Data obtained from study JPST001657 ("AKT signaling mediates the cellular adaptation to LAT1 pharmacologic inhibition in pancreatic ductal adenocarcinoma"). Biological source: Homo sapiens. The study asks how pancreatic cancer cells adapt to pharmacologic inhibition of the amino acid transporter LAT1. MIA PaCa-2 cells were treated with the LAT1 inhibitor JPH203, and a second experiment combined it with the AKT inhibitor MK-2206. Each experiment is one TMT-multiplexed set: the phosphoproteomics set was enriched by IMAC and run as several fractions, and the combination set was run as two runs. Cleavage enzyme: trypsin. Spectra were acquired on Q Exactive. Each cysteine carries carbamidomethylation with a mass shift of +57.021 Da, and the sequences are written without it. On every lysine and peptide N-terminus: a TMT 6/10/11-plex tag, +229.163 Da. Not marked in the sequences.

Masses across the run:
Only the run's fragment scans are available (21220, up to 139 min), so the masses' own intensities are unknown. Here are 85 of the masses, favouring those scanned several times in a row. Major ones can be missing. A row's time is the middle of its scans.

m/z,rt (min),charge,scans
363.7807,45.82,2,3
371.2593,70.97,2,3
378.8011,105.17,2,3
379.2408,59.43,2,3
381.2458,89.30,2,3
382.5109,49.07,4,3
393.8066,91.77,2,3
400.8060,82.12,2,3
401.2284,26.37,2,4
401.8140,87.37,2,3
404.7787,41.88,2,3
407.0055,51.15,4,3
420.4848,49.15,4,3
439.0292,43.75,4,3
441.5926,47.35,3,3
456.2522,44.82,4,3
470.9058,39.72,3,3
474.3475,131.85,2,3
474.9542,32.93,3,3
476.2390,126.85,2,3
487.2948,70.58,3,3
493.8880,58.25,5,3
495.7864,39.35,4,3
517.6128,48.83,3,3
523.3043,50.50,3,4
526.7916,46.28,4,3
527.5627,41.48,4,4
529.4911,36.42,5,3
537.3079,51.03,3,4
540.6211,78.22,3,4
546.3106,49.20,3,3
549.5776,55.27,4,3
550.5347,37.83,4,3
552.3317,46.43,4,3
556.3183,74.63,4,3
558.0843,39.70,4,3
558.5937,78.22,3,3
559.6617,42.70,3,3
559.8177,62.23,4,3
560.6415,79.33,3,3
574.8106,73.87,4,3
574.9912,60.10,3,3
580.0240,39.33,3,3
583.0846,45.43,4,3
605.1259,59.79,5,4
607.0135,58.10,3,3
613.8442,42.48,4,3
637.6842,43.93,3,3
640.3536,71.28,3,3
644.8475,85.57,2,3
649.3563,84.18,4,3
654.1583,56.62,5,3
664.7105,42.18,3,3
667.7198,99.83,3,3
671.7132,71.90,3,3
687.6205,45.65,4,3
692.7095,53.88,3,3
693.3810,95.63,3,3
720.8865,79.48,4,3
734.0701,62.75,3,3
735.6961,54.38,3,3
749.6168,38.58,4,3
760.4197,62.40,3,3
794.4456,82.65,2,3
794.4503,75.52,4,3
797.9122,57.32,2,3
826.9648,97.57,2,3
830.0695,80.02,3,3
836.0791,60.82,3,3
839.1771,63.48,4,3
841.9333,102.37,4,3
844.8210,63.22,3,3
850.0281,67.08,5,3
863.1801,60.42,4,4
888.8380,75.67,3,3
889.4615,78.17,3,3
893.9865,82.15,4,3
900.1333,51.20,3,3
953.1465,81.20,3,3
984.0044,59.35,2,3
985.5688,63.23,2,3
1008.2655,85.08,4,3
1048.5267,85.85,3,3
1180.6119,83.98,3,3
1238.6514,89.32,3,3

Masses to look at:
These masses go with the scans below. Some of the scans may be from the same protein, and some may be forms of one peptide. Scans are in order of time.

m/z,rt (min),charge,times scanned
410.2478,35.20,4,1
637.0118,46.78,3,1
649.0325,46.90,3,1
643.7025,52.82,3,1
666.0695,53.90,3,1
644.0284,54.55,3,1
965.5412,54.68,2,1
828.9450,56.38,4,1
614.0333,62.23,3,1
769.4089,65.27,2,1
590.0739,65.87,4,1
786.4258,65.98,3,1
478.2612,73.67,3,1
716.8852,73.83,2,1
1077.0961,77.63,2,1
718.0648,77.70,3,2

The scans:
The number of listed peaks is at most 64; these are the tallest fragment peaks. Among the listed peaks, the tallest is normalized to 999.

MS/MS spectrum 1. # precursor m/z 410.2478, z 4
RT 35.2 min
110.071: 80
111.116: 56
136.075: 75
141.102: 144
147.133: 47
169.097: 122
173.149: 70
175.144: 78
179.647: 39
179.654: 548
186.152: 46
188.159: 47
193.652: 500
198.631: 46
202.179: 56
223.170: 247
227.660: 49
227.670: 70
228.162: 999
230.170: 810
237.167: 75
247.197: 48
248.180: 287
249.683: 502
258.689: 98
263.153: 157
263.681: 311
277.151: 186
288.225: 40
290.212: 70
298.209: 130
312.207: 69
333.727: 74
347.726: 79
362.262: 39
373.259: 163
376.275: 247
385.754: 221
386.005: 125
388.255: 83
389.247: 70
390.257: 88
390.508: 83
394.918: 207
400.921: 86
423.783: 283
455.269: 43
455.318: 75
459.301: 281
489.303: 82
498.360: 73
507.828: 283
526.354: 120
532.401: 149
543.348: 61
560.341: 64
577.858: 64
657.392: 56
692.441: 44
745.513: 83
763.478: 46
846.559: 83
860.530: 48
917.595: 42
Peak annotations:
mz,ion
376.28,y1
745.51,b3
373.26,b3++
846.56,b4
423.78,b4++
489.30,b5++
Proposed peptides:
1. GKTTMPGMK: 90%
From: Probable aminopeptidase NPEPL1 (NPEPL1, Q8NDH3)

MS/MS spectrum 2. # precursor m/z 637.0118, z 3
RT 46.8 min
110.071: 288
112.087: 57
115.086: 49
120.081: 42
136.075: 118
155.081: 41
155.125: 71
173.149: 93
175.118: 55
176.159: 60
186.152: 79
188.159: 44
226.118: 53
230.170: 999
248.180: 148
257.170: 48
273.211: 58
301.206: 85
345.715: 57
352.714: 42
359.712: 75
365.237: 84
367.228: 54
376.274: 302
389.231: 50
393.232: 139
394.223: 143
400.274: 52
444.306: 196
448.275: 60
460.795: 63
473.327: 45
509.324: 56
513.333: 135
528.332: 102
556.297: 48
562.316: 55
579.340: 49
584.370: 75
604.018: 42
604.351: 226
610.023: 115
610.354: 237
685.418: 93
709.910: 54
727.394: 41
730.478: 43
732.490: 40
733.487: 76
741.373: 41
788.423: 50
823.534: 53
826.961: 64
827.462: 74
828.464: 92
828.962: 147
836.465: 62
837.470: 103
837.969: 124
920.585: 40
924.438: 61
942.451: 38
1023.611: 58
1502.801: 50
Peak annotations:
mz,ion
376.27,y1
513.33,y2
257.17,y2++
584.37,y3
685.42,y4
1023.61,y7
301.21,b1
448.28,b2
562.32,b3
359.71,b4++
394.22,b5-H3PO4++
273.21,a1
604.02,precursor-H3PO4+++
110.07,imm. H
112.09,imm. R-NH3
120.08,imm. F
230.17,whole tag
604.35,precursor-H3PO4+++ 13C
Proposed peptides:
1. AFNRS[+79.9663]PQLTAHK as its M+1 isotope: 90%
From: Zinc finger protein 431 (ZNF431, Q8TF32)

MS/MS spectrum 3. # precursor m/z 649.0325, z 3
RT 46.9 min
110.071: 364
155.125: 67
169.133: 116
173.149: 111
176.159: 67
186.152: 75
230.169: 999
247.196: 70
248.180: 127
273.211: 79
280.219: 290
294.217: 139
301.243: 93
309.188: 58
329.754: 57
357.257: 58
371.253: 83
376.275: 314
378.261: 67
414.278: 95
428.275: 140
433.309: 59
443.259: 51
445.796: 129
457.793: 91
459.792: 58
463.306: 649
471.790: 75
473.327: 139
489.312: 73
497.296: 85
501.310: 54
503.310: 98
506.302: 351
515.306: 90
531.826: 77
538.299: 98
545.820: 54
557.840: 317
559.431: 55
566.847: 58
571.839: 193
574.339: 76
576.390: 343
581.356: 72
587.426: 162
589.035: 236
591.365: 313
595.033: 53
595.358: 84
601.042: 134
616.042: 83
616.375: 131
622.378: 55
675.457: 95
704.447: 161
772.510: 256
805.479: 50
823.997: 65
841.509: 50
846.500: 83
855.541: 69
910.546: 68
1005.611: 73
Peak annotations:
mz,ion
376.28,y1
463.31,y2
591.37,y3
704.45,y4
841.51,y5
587.43,b1
294.22,b1++
574.34,y3-NH3
378.26,b3-H3PO4++
459.79,b4-H3PO4++
1005.61,b5-H3PO4
503.31,b5-H3PO4++
571.84,b6-H3PO4++
559.43,a1
616.04,precursor-H3PO4+++
110.07,imm. H
230.17,whole tag
616.38,precursor-H3PO4+++ 13C
Proposed peptides:
1. KVS[+79.9663]YSHIQSK as its M+1 isotope: 90%
From: Microtubule-associated protein 4 (MAP4, P27816)

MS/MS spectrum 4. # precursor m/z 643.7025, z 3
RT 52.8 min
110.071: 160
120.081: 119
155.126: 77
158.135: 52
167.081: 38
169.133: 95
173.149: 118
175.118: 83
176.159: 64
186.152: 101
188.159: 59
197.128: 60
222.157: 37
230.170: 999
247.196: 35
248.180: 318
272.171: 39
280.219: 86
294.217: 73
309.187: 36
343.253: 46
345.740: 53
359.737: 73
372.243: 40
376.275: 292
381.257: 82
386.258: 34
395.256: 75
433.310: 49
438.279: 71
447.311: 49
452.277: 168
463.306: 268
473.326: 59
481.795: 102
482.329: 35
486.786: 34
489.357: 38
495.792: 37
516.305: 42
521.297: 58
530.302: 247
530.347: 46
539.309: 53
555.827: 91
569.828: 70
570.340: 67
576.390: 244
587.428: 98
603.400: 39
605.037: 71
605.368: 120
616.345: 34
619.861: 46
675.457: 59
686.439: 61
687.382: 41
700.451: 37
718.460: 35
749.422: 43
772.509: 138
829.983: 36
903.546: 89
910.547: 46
Peak annotations:
mz,ion
376.28,y1
463.31,y2
576.39,y3
675.46,y4
772.51,y5
587.43,b1
294.22,b1++
718.46,b2
359.74,b2++
395.26,b3++
903.55,b4
452.28,b4++
495.79,b5++
700.45,b2-H2O
486.79,b5-H2O++
530.30,b6-H3PO4++
230.17,whole tag
Proposed peptides:
1. KMANSS[+79.9663]PVLSK: 85%
2. KMANS[+79.9663]SPVLSK: 10%
From: Pre-mRNA-splicing factor CWC25 homolog (CWC25, Q9NXE8)

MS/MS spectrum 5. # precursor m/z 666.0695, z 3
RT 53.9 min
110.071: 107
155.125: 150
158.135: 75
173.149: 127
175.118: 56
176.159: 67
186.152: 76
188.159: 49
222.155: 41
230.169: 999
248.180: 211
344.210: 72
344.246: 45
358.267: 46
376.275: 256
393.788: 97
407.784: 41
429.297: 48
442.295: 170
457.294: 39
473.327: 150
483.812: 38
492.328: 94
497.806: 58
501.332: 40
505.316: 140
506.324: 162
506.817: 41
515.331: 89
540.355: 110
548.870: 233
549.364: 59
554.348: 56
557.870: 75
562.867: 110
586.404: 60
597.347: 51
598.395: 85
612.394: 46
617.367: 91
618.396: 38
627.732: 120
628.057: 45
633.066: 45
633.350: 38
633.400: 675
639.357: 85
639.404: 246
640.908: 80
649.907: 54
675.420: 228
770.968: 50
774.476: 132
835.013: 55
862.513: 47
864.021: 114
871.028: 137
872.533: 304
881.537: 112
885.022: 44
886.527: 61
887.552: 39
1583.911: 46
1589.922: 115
Peak annotations:
mz,ion
376.28,y1
505.32,y2
618.40,y3
675.42,y4
407.78,b3++
442.30,b4-H3PO4++
506.32,b5-H3PO4++
562.87,b6-H3PO4++
612.39,b7-H3PO4++
640.91,b8-H3PO4++
633.40,precursor-H3PO4+++
230.17,whole tag
Proposed peptides:
1. RKAS[+79.9663]QLVGIEK: 99%
From: Ubiquitin-conjugating enzyme E2 T (UBE2T, Q9NPD8)

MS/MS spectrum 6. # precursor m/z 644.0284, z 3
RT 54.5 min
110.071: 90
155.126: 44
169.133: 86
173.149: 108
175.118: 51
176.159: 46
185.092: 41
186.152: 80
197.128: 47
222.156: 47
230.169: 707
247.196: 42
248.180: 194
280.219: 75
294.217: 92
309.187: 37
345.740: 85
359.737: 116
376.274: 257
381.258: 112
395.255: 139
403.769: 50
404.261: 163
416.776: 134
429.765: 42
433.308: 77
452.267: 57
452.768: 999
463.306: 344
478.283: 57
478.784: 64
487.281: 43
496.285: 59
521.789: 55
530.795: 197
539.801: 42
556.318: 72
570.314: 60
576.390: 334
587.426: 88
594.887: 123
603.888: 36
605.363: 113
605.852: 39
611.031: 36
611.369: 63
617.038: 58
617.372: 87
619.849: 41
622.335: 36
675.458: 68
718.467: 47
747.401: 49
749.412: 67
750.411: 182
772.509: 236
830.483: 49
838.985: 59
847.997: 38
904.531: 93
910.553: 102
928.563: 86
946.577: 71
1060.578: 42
Compared with scan 4, this peptide measures about 0.98 Da heavier. The peaks in common include that scan's b2, b2++, b3++, y1, y2, y3, y4 and y5. Shifted by that mass, divided by the ion's charge: scan 4's b4 to 904.53, b4++ to 452.77.
Peak annotations:
mz,ion
376.27,y1
463.31,y2
576.39,y3
675.46,y4
772.51,y5
587.43,b1
294.22,b1++
718.47,b2
359.74,b2++
395.26,b3++
904.53,b4
452.77,b4++
928.56,y7-H3PO4
487.28,b5-H3PO4++
1060.58,b6-H3PO4
530.80,b6-H3PO4++
611.37,precursor-H3PO4+++
169.13,int(PV-CO)
185.09,int(SP)
197.13,int(PV)
230.17,whole tag
Proposed peptides:
1. KMAN[+0.9840]S[+79.9663]SPVLSK: 90%
From: Pre-mRNA-splicing factor CWC25 homolog (CWC25, Q9NXE8)

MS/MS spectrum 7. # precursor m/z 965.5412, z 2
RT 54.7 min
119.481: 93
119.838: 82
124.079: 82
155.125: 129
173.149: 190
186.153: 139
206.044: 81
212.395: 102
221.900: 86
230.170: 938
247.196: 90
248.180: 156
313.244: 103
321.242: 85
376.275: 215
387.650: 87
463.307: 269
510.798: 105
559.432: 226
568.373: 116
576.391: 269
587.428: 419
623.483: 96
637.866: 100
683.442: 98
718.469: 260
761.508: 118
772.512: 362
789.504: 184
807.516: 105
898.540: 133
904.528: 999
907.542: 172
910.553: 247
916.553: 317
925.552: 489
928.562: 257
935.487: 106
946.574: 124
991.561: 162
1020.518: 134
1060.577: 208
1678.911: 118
The same neutral mass as scan 6, in a different charge state and at about the same time. The peaks in common include scan 6's b1, b2, b4, y1, y2, y3 and y5.
Peak annotations:
mz,ion
376.28,y1
463.31,y2
576.39,y3
772.51,y5
587.43,b1
718.47,b2
789.50,b3
904.53,b4
928.56,y7-H3PO4
1060.58,b6-H3PO4
559.43,a1
761.51,a3
916.55,precursor-H3PO4++
230.17,whole tag
Proposed peptides:
1. KMAN[+0.9840]S[+79.9663]SPVLSK: 85%
From: Pre-mRNA-splicing factor CWC25 homolog (CWC25, Q9NXE8)

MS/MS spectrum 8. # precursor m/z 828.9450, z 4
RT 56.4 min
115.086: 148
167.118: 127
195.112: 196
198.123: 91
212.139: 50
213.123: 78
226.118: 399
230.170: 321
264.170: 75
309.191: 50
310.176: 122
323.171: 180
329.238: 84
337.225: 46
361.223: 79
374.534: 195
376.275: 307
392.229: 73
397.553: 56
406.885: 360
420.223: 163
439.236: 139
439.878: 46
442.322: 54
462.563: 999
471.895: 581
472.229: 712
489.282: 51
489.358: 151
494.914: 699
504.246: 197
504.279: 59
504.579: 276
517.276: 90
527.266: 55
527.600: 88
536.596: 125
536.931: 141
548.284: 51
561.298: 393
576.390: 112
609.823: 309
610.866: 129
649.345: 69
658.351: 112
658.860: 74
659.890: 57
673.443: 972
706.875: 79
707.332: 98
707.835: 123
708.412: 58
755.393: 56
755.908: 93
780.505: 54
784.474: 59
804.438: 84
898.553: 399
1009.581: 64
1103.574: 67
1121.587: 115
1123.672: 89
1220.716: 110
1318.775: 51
Peak annotations:
mz,ion
376.28,y1
489.36,y2
576.39,y3
673.44,y4
337.23,y4++
898.55,y6
1123.67,y8
1220.72,y9
610.87,y9++
329.24,b1
442.32,b2
707.33,b10++
471.90,b10+++
504.25,b11+++
536.60,b12+++
784.47,y5-NH3
1009.58,y7-NH3
1121.59,b8-H3PO4
561.30,b8-H3PO4++
609.82,b9-H3PO4++
658.35,b10-H3PO4++
706.88,b11-H3PO4++
167.12,int(PP-CO)
195.11,int(PP)
198.12,int(PQ-CO)
226.12,int(PQ)
323.17,int(PPQ)
420.22,int(PPPQ)
517.28,int(PPPPQ)
548.28,int(PPQPQ)
230.17,whole tag
472.23,b10+++ 13C
504.58,b11+++ 13C
536.93,b12+++ 13C
707.84,b10++ 13C
Proposed peptides:
1. VISHDRDS[+79.9663]PPPPPPPPPPPQPQPSLK: 60%
2. VIS[+79.9663]HDRDSPPPPPPPPPPPQPQPSLK: 40%
From: Protein virilizer homolog (VIRMA, Q69YN4)

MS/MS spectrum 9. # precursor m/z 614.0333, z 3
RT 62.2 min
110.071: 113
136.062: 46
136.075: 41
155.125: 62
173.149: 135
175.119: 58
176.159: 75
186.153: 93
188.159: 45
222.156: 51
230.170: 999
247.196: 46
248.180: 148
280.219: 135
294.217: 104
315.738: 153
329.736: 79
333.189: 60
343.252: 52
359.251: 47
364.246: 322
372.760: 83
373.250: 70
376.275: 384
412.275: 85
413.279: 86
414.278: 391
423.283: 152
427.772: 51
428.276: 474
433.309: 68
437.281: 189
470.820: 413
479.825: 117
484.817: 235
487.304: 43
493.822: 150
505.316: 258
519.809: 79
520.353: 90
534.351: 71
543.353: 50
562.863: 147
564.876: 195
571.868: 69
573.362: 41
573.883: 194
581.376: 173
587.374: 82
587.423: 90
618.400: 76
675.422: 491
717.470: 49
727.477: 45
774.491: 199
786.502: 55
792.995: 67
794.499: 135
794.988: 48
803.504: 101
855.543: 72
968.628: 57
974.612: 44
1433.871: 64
Compared with scan 5, the neutral mass is about 156.11 Da lighter. Recurring here: that scan's y1, y2, y3 and y4. Moved by the same mass, divided by the ion's charge: scan 5's b3++ to 329.74 (b2++ here).
Peak annotations:
mz,ion
376.28,y1
505.32,y2
618.40,y3
675.42,y4
774.49,y5
587.42,b1
294.22,b1++
329.74,b2++
359.25,y1-NH3
487.30,y2-H2O
364.25,b3-H3PO4++
855.54,b4-H3PO4
428.28,b4-H3PO4++
968.63,b5-H3PO4
484.82,b5-H3PO4++
534.35,b6-H3PO4++
562.86,b7-H3PO4++
581.38,precursor-H3PO4+++
230.17,whole tag
Proposed peptides:
1. KAS[+79.9663]QLVGIEK: 99%
From: Ubiquitin-conjugating enzyme E2 T (UBE2T, Q9NPD8)

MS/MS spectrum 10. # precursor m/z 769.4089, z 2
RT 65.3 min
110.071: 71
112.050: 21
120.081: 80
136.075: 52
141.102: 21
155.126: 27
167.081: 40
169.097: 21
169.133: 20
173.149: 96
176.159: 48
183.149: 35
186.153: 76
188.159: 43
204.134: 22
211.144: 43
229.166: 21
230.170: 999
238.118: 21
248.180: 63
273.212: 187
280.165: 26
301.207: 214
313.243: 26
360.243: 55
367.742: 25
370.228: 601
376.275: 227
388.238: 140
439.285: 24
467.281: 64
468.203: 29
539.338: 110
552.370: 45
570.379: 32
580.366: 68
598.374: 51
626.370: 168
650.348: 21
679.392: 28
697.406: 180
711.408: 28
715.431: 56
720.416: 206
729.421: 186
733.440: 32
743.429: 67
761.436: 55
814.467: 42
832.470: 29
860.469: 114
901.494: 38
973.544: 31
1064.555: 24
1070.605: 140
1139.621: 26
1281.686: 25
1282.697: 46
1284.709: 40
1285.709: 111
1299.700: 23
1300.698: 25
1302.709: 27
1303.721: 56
Peak annotations:
mz,ion
376.28,y1
539.34,y2
626.37,y3
697.41,y4
860.47,y5
973.54,y6
1070.61,y7
301.21,b1
468.20,b2
679.39,y4-H2O
1139.62,y8-H3PO4
370.23,b2-H3PO4
467.28,b3-H3PO4
580.37,b4-H3PO4
743.43,b5-H3PO4
814.47,b6-H3PO4
901.49,b7-H3PO4
1064.56,b8-H3PO4
273.21,a1
720.42,precursor-H3PO4++
183.15,int(PL-CO)
211.14,int(PL)
136.08,imm. Y
230.17,whole tag
Proposed peptides:
1. AS[+79.9663]PLYASYK: 99%
From: Brain-enriched guanylate kinase-associated protein (BEGAIN, Q9BUH8)

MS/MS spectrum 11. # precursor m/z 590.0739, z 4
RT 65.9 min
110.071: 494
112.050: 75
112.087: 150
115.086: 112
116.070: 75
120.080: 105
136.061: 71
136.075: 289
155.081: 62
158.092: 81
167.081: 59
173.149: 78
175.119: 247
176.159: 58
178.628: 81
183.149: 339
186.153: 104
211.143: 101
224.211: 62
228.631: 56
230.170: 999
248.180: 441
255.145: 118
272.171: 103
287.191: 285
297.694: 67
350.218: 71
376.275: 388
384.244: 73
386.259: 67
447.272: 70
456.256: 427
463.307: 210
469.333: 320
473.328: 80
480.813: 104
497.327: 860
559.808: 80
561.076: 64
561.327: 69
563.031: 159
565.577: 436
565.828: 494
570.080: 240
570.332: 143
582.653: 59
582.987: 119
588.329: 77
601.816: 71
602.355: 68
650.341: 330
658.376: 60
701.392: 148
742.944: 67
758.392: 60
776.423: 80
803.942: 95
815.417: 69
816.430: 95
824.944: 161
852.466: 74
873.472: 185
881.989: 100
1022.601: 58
Peak annotations:
mz,ion
175.12,y1
272.17,y2
456.26,y4
228.63,y4++
287.19,b1
384.24,b2
497.33,b3
480.81,b7++
158.09,y1-NH3
255.15,y2-NH3
758.39,y6-NH3
815.42,y7-NH3
601.82,y11-H3PO4++
650.34,y12-H3PO4++
881.99,y16-H3PO4++
742.94,b13-H3PO4++
469.33,a3
565.58,precursor-H3PO4++++
112.09,imm. R-NH3
136.08,imm. Y
230.17,whole tag
565.83,precursor-H3PO4++++ 13C
Proposed peptides:
1. GPLPPLRPLS[+79.9663]STGYRPSPR: 45%
2. GPLPPLRPLSS[+79.9663]TGYRPSPR: 35%
3. GPLPPLRPLSST[+79.9663]GYRPSPR: 20%
From: Protein virilizer homolog (VIRMA, Q69YN4)

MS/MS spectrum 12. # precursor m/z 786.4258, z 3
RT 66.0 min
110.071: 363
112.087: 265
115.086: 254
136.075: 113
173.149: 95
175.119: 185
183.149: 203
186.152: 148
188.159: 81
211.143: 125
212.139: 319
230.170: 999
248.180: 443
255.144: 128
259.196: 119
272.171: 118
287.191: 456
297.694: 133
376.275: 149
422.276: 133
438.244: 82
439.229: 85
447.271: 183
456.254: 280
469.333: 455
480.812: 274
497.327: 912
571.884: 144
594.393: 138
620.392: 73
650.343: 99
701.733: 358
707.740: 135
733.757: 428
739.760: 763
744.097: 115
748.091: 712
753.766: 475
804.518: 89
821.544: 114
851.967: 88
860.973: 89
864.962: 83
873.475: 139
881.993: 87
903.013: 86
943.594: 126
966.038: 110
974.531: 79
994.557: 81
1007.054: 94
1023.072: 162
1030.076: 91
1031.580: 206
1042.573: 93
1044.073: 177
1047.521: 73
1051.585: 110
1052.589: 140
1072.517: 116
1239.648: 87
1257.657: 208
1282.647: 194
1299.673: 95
Peak annotations:
mz,ion
175.12,y1
272.17,y2
456.25,y4
287.19,b1
497.33,b3
804.52,b6
480.81,b7++
255.14,y2-NH3
438.24,y4-H2O
439.23,y4-NH3
1299.67,y12-H3PO4
650.34,y12-H3PO4++
881.99,y16-H3PO4++
943.59,b7-NH3
620.39,b10-H3PO4++
994.56,b17-H3PO4++
259.20,a1
469.33,a3
753.77,precursor-H3PO4+++
112.09,imm. R-NH3
136.08,imm. Y
230.17,whole tag
Proposed peptides:
1. GPLPPLRPLS[+79.9663]STGYRPSPR: 70%
2. GPLPPLRPLSS[+79.9663]TGYRPSPR: 15%
3. GPLPPLRPLSST[+79.9663]GYRPSPR: 10%
From: Protein virilizer homolog (VIRMA, Q69YN4)

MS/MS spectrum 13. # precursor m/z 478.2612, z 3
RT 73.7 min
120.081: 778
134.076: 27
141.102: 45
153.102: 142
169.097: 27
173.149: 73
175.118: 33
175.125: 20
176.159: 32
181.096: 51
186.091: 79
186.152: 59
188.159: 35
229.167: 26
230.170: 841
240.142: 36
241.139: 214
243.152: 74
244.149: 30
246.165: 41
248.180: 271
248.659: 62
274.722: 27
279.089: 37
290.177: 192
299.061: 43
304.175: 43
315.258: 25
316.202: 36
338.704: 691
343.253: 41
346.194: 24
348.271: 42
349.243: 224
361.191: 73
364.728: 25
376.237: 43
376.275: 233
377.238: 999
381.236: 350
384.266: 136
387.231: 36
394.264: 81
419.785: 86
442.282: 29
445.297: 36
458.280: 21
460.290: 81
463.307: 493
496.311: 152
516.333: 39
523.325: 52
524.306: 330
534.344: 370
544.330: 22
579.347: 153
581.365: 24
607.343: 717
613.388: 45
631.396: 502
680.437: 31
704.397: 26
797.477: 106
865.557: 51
Peak annotations:
mz,ion
376.28,y1
463.31,y2
534.34,y3
631.40,y4
316.20,y4++
364.73,y5++
377.24,b1
524.31,b2
445.30,y2-H2O
516.33,y3-H2O
613.39,y4-H2O
607.34,b3-H3PO4
704.40,b4-H3PO4
349.24,a1
496.31,a2
141.10,int(PA-CO)
169.10,int(PA)
120.08,imm. F
230.17,whole tag
Proposed peptides:
1. FFT[+79.9663]PPASK: 99%
From: Protein virilizer homolog (VIRMA, Q69YN4)

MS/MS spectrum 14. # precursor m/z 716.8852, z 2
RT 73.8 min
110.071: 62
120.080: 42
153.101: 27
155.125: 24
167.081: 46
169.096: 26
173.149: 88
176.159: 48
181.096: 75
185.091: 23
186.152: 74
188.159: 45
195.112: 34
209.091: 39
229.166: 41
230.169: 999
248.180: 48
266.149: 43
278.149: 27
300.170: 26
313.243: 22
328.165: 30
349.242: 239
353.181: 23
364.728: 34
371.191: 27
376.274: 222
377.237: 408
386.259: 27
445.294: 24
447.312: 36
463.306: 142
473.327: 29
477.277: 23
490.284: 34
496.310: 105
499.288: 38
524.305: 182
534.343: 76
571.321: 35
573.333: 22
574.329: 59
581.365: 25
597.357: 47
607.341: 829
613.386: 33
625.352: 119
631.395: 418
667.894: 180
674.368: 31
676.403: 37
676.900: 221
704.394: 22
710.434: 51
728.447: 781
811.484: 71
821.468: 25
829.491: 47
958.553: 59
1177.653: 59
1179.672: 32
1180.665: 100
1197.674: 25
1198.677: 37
The same neutral mass as scan 13, at another charge and at about the same time. Recurring here: scan 13's b1, b2, y1, y2, y3, y4 and y5++.
Peak annotations:
mz,ion
376.27,y1
463.31,y2
534.34,y3
631.40,y4
728.45,y5
364.73,y5++
377.24,b1
524.31,b2
445.29,y2-H2O
613.39,y4-H2O
710.43,y5-H2O
811.48,y6-H3PO4
958.55,y7-H3PO4
607.34,b3-H3PO4
704.39,b4-H3PO4
349.24,a1
496.31,a2
667.89,precursor-H3PO4++
169.10,int(PA)
195.11,int(PP)
266.15,int(PPA)
353.18,int(PPAS)
120.08,imm. F
230.17,whole tag
Proposed peptides:
1. FFT[+79.9663]PPASK: 99%
From: Protein virilizer homolog (VIRMA, Q69YN4)

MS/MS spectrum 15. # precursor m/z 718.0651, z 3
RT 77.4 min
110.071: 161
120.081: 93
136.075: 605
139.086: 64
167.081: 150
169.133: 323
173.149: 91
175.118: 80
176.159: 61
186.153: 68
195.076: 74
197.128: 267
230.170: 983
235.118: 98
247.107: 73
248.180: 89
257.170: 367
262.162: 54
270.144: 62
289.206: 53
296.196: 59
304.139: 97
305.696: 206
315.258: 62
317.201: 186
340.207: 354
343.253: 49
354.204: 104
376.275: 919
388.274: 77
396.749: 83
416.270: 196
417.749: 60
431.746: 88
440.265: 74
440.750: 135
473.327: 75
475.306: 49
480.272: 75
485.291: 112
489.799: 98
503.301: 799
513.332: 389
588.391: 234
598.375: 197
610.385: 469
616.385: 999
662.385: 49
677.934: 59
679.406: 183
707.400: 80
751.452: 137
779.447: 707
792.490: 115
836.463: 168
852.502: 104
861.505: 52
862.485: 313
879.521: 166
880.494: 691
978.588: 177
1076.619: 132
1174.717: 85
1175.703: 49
Peak annotations:
mz,ion
376.28,y1
513.33,y2
257.17,y2++
610.39,y3
305.70,y3++
317.20,b1
416.27,b2
503.30,b3
616.39,b4
779.45,b5
880.49,b6
1076.62,b8
679.41,y4-H3PO4
340.21,y4-H3PO4++
792.49,y5-H3PO4
396.75,y5-H3PO4++
879.52,y6-H3PO4
440.27,y6-H3PO4++
978.59,y7-H3PO4
489.80,y7-H3PO4++
1174.72,y9-H3PO4
485.29,b3-H2O
598.38,b4-H2O
862.49,b6-H2O
289.21,a1
388.27,a2
475.31,a3
588.39,a4
751.45,a5
852.50,a6
169.13,int(PV-CO)
197.13,int(PV)
235.12,int(PH)
296.20,int(PVV)
110.07,imm. H
136.08,imm. Y
230.17,whole tag
Proposed peptides:
1. SVSIYTPVVSLS[+79.9663]PHK: 99%
From: Protein Spindly (SPDL1, Q96EA4)

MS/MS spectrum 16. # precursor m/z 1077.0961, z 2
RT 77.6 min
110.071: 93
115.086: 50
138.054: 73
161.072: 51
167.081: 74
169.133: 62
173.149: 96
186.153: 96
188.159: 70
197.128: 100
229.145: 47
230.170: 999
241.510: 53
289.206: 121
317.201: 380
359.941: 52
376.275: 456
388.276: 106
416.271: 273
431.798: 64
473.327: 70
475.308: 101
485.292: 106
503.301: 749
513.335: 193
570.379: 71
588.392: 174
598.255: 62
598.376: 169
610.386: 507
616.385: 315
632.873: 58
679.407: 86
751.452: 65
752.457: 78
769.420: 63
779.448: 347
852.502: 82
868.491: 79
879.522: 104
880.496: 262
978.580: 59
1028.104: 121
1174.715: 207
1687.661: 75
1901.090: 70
Peak annotations:
mz,ion
376.28,y1
513.34,y2
610.39,y3
317.20,b1
416.27,b2
503.30,b3
616.39,b4
779.45,b5
880.50,b6
679.41,y4-H3PO4
879.52,y6-H3PO4
1174.72,y9-H3PO4
485.29,b3-H2O
598.38,b4-H2O
289.21,a1
388.28,a2
475.31,a3
588.39,a4
751.45,a5
852.50,a6
169.13,int(PV-CO)
197.13,int(PV)
110.07,imm. H
230.17,whole tag
752.46,a5 13C
Proposed peptides:
1. SVSIYTPVVSLS[+79.9663]PHK as its M+1 isotope: 98%
From: Protein Spindly (SPDL1, Q96EA4)

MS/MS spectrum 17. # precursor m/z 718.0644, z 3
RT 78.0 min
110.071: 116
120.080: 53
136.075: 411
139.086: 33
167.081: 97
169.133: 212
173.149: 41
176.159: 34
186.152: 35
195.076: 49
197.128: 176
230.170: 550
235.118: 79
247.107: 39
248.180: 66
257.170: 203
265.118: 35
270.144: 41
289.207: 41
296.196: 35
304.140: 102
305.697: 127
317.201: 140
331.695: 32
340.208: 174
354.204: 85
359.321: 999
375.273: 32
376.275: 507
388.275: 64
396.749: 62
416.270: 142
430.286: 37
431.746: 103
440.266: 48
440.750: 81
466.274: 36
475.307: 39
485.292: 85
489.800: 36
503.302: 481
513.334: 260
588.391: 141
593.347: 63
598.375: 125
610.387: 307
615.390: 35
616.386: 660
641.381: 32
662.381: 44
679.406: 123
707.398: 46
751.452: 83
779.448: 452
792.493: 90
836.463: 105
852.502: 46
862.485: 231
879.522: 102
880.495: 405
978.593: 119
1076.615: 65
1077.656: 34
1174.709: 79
The same precursor as scan 15. Recurring here: that scan's b5, b6, b8, y1, y2, y2++, y3 and y3++.
Peak annotations:
mz,ion
376.28,y1
513.33,y2
257.17,y2++
610.39,y3
305.70,y3++
317.20,b1
416.27,b2
503.30,b3
616.39,b4
779.45,b5
880.50,b6
1076.62,b8
679.41,y4-H3PO4
340.21,y4-H3PO4++
792.49,y5-H3PO4
396.75,y5-H3PO4++
879.52,y6-H3PO4
440.27,y6-H3PO4++
978.59,y7-H3PO4
489.80,y7-H3PO4++
1077.66,y8-H3PO4
1174.71,y9-H3PO4
485.29,b3-H2O
598.38,b4-H2O
862.49,b6-H2O
289.21,a1
388.28,a2
475.31,a3
588.39,a4
751.45,a5
852.50,a6
169.13,int(PV-CO)
197.13,int(PV)
235.12,int(PH)
247.11,int(YT-H2O)
265.12,int(YT)
296.20,int(PVV)
110.07,imm. H
136.08,imm. Y
230.17,whole tag
Proposed peptides:
1. SVSIYTPVVSLS[+79.9663]PHK: 99%
From: Protein Spindly (SPDL1, Q96EA4)

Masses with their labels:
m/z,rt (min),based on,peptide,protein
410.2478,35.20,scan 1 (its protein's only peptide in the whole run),GKTTMPGMK,NPEPL1 (rests on one peptide)
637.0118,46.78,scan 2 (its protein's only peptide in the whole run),AFNRS[+79.9663]PQLTAHK as its M+1 isotope,ZNF431 (rests on one peptide)
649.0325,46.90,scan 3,KVS[+79.9663]YSHIQSK as its M+1 isotope,MAP4
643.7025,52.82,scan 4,KMANSS[+79.9663]PVLSK (site uncertain),CWC25
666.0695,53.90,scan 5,RKAS[+79.9663]QLVGIEK,UBE2T
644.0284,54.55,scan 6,KMAN[+0.9840]S[+79.9663]SPVLSK,CWC25
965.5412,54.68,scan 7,KMAN[+0.9840]S[+79.9663]SPVLSK,CWC25
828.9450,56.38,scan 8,VISHDRDS[+79.9663]PPPPPPPPPPPQPQPSLK (site uncertain),VIRMA
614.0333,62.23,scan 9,KAS[+79.9663]QLVGIEK,UBE2T
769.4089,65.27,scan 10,AS[+79.9663]PLYASYK,BEGAIN
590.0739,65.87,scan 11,GPLPPLRPLS[+79.9663]STGYRPSPR (site uncertain),VIRMA
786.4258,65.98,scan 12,GPLPPLRPLS[+79.9663]STGYRPSPR (site uncertain),VIRMA
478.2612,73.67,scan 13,FFT[+79.9663]PPASK,VIRMA
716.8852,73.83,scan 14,FFT[+79.9663]PPASK,VIRMA
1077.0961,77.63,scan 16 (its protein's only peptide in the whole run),SVSIYTPVVSLS[+79.9663]PHK as its M+1 isotope,SPDL1 (rests on one peptide)
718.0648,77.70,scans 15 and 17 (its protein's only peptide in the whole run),SVSIYTPVVSLS[+79.9663]PHK,SPDL1 (rests on one peptide)

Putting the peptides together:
- Scans 5 and 9: 2 peptides of Ubiquitin-conjugating enzyme E2 T (UBE2T, Q9NPD8). These scans cover residues 181-191 of its 197 residues.
- Scans 8, 11, 12, 13 and 14: 3 peptides of Protein virilizer homolog (VIRMA, Q69YN4). These scans cover residues 131-156, 1706-1713 and 1750-1768 of its 1812 residues.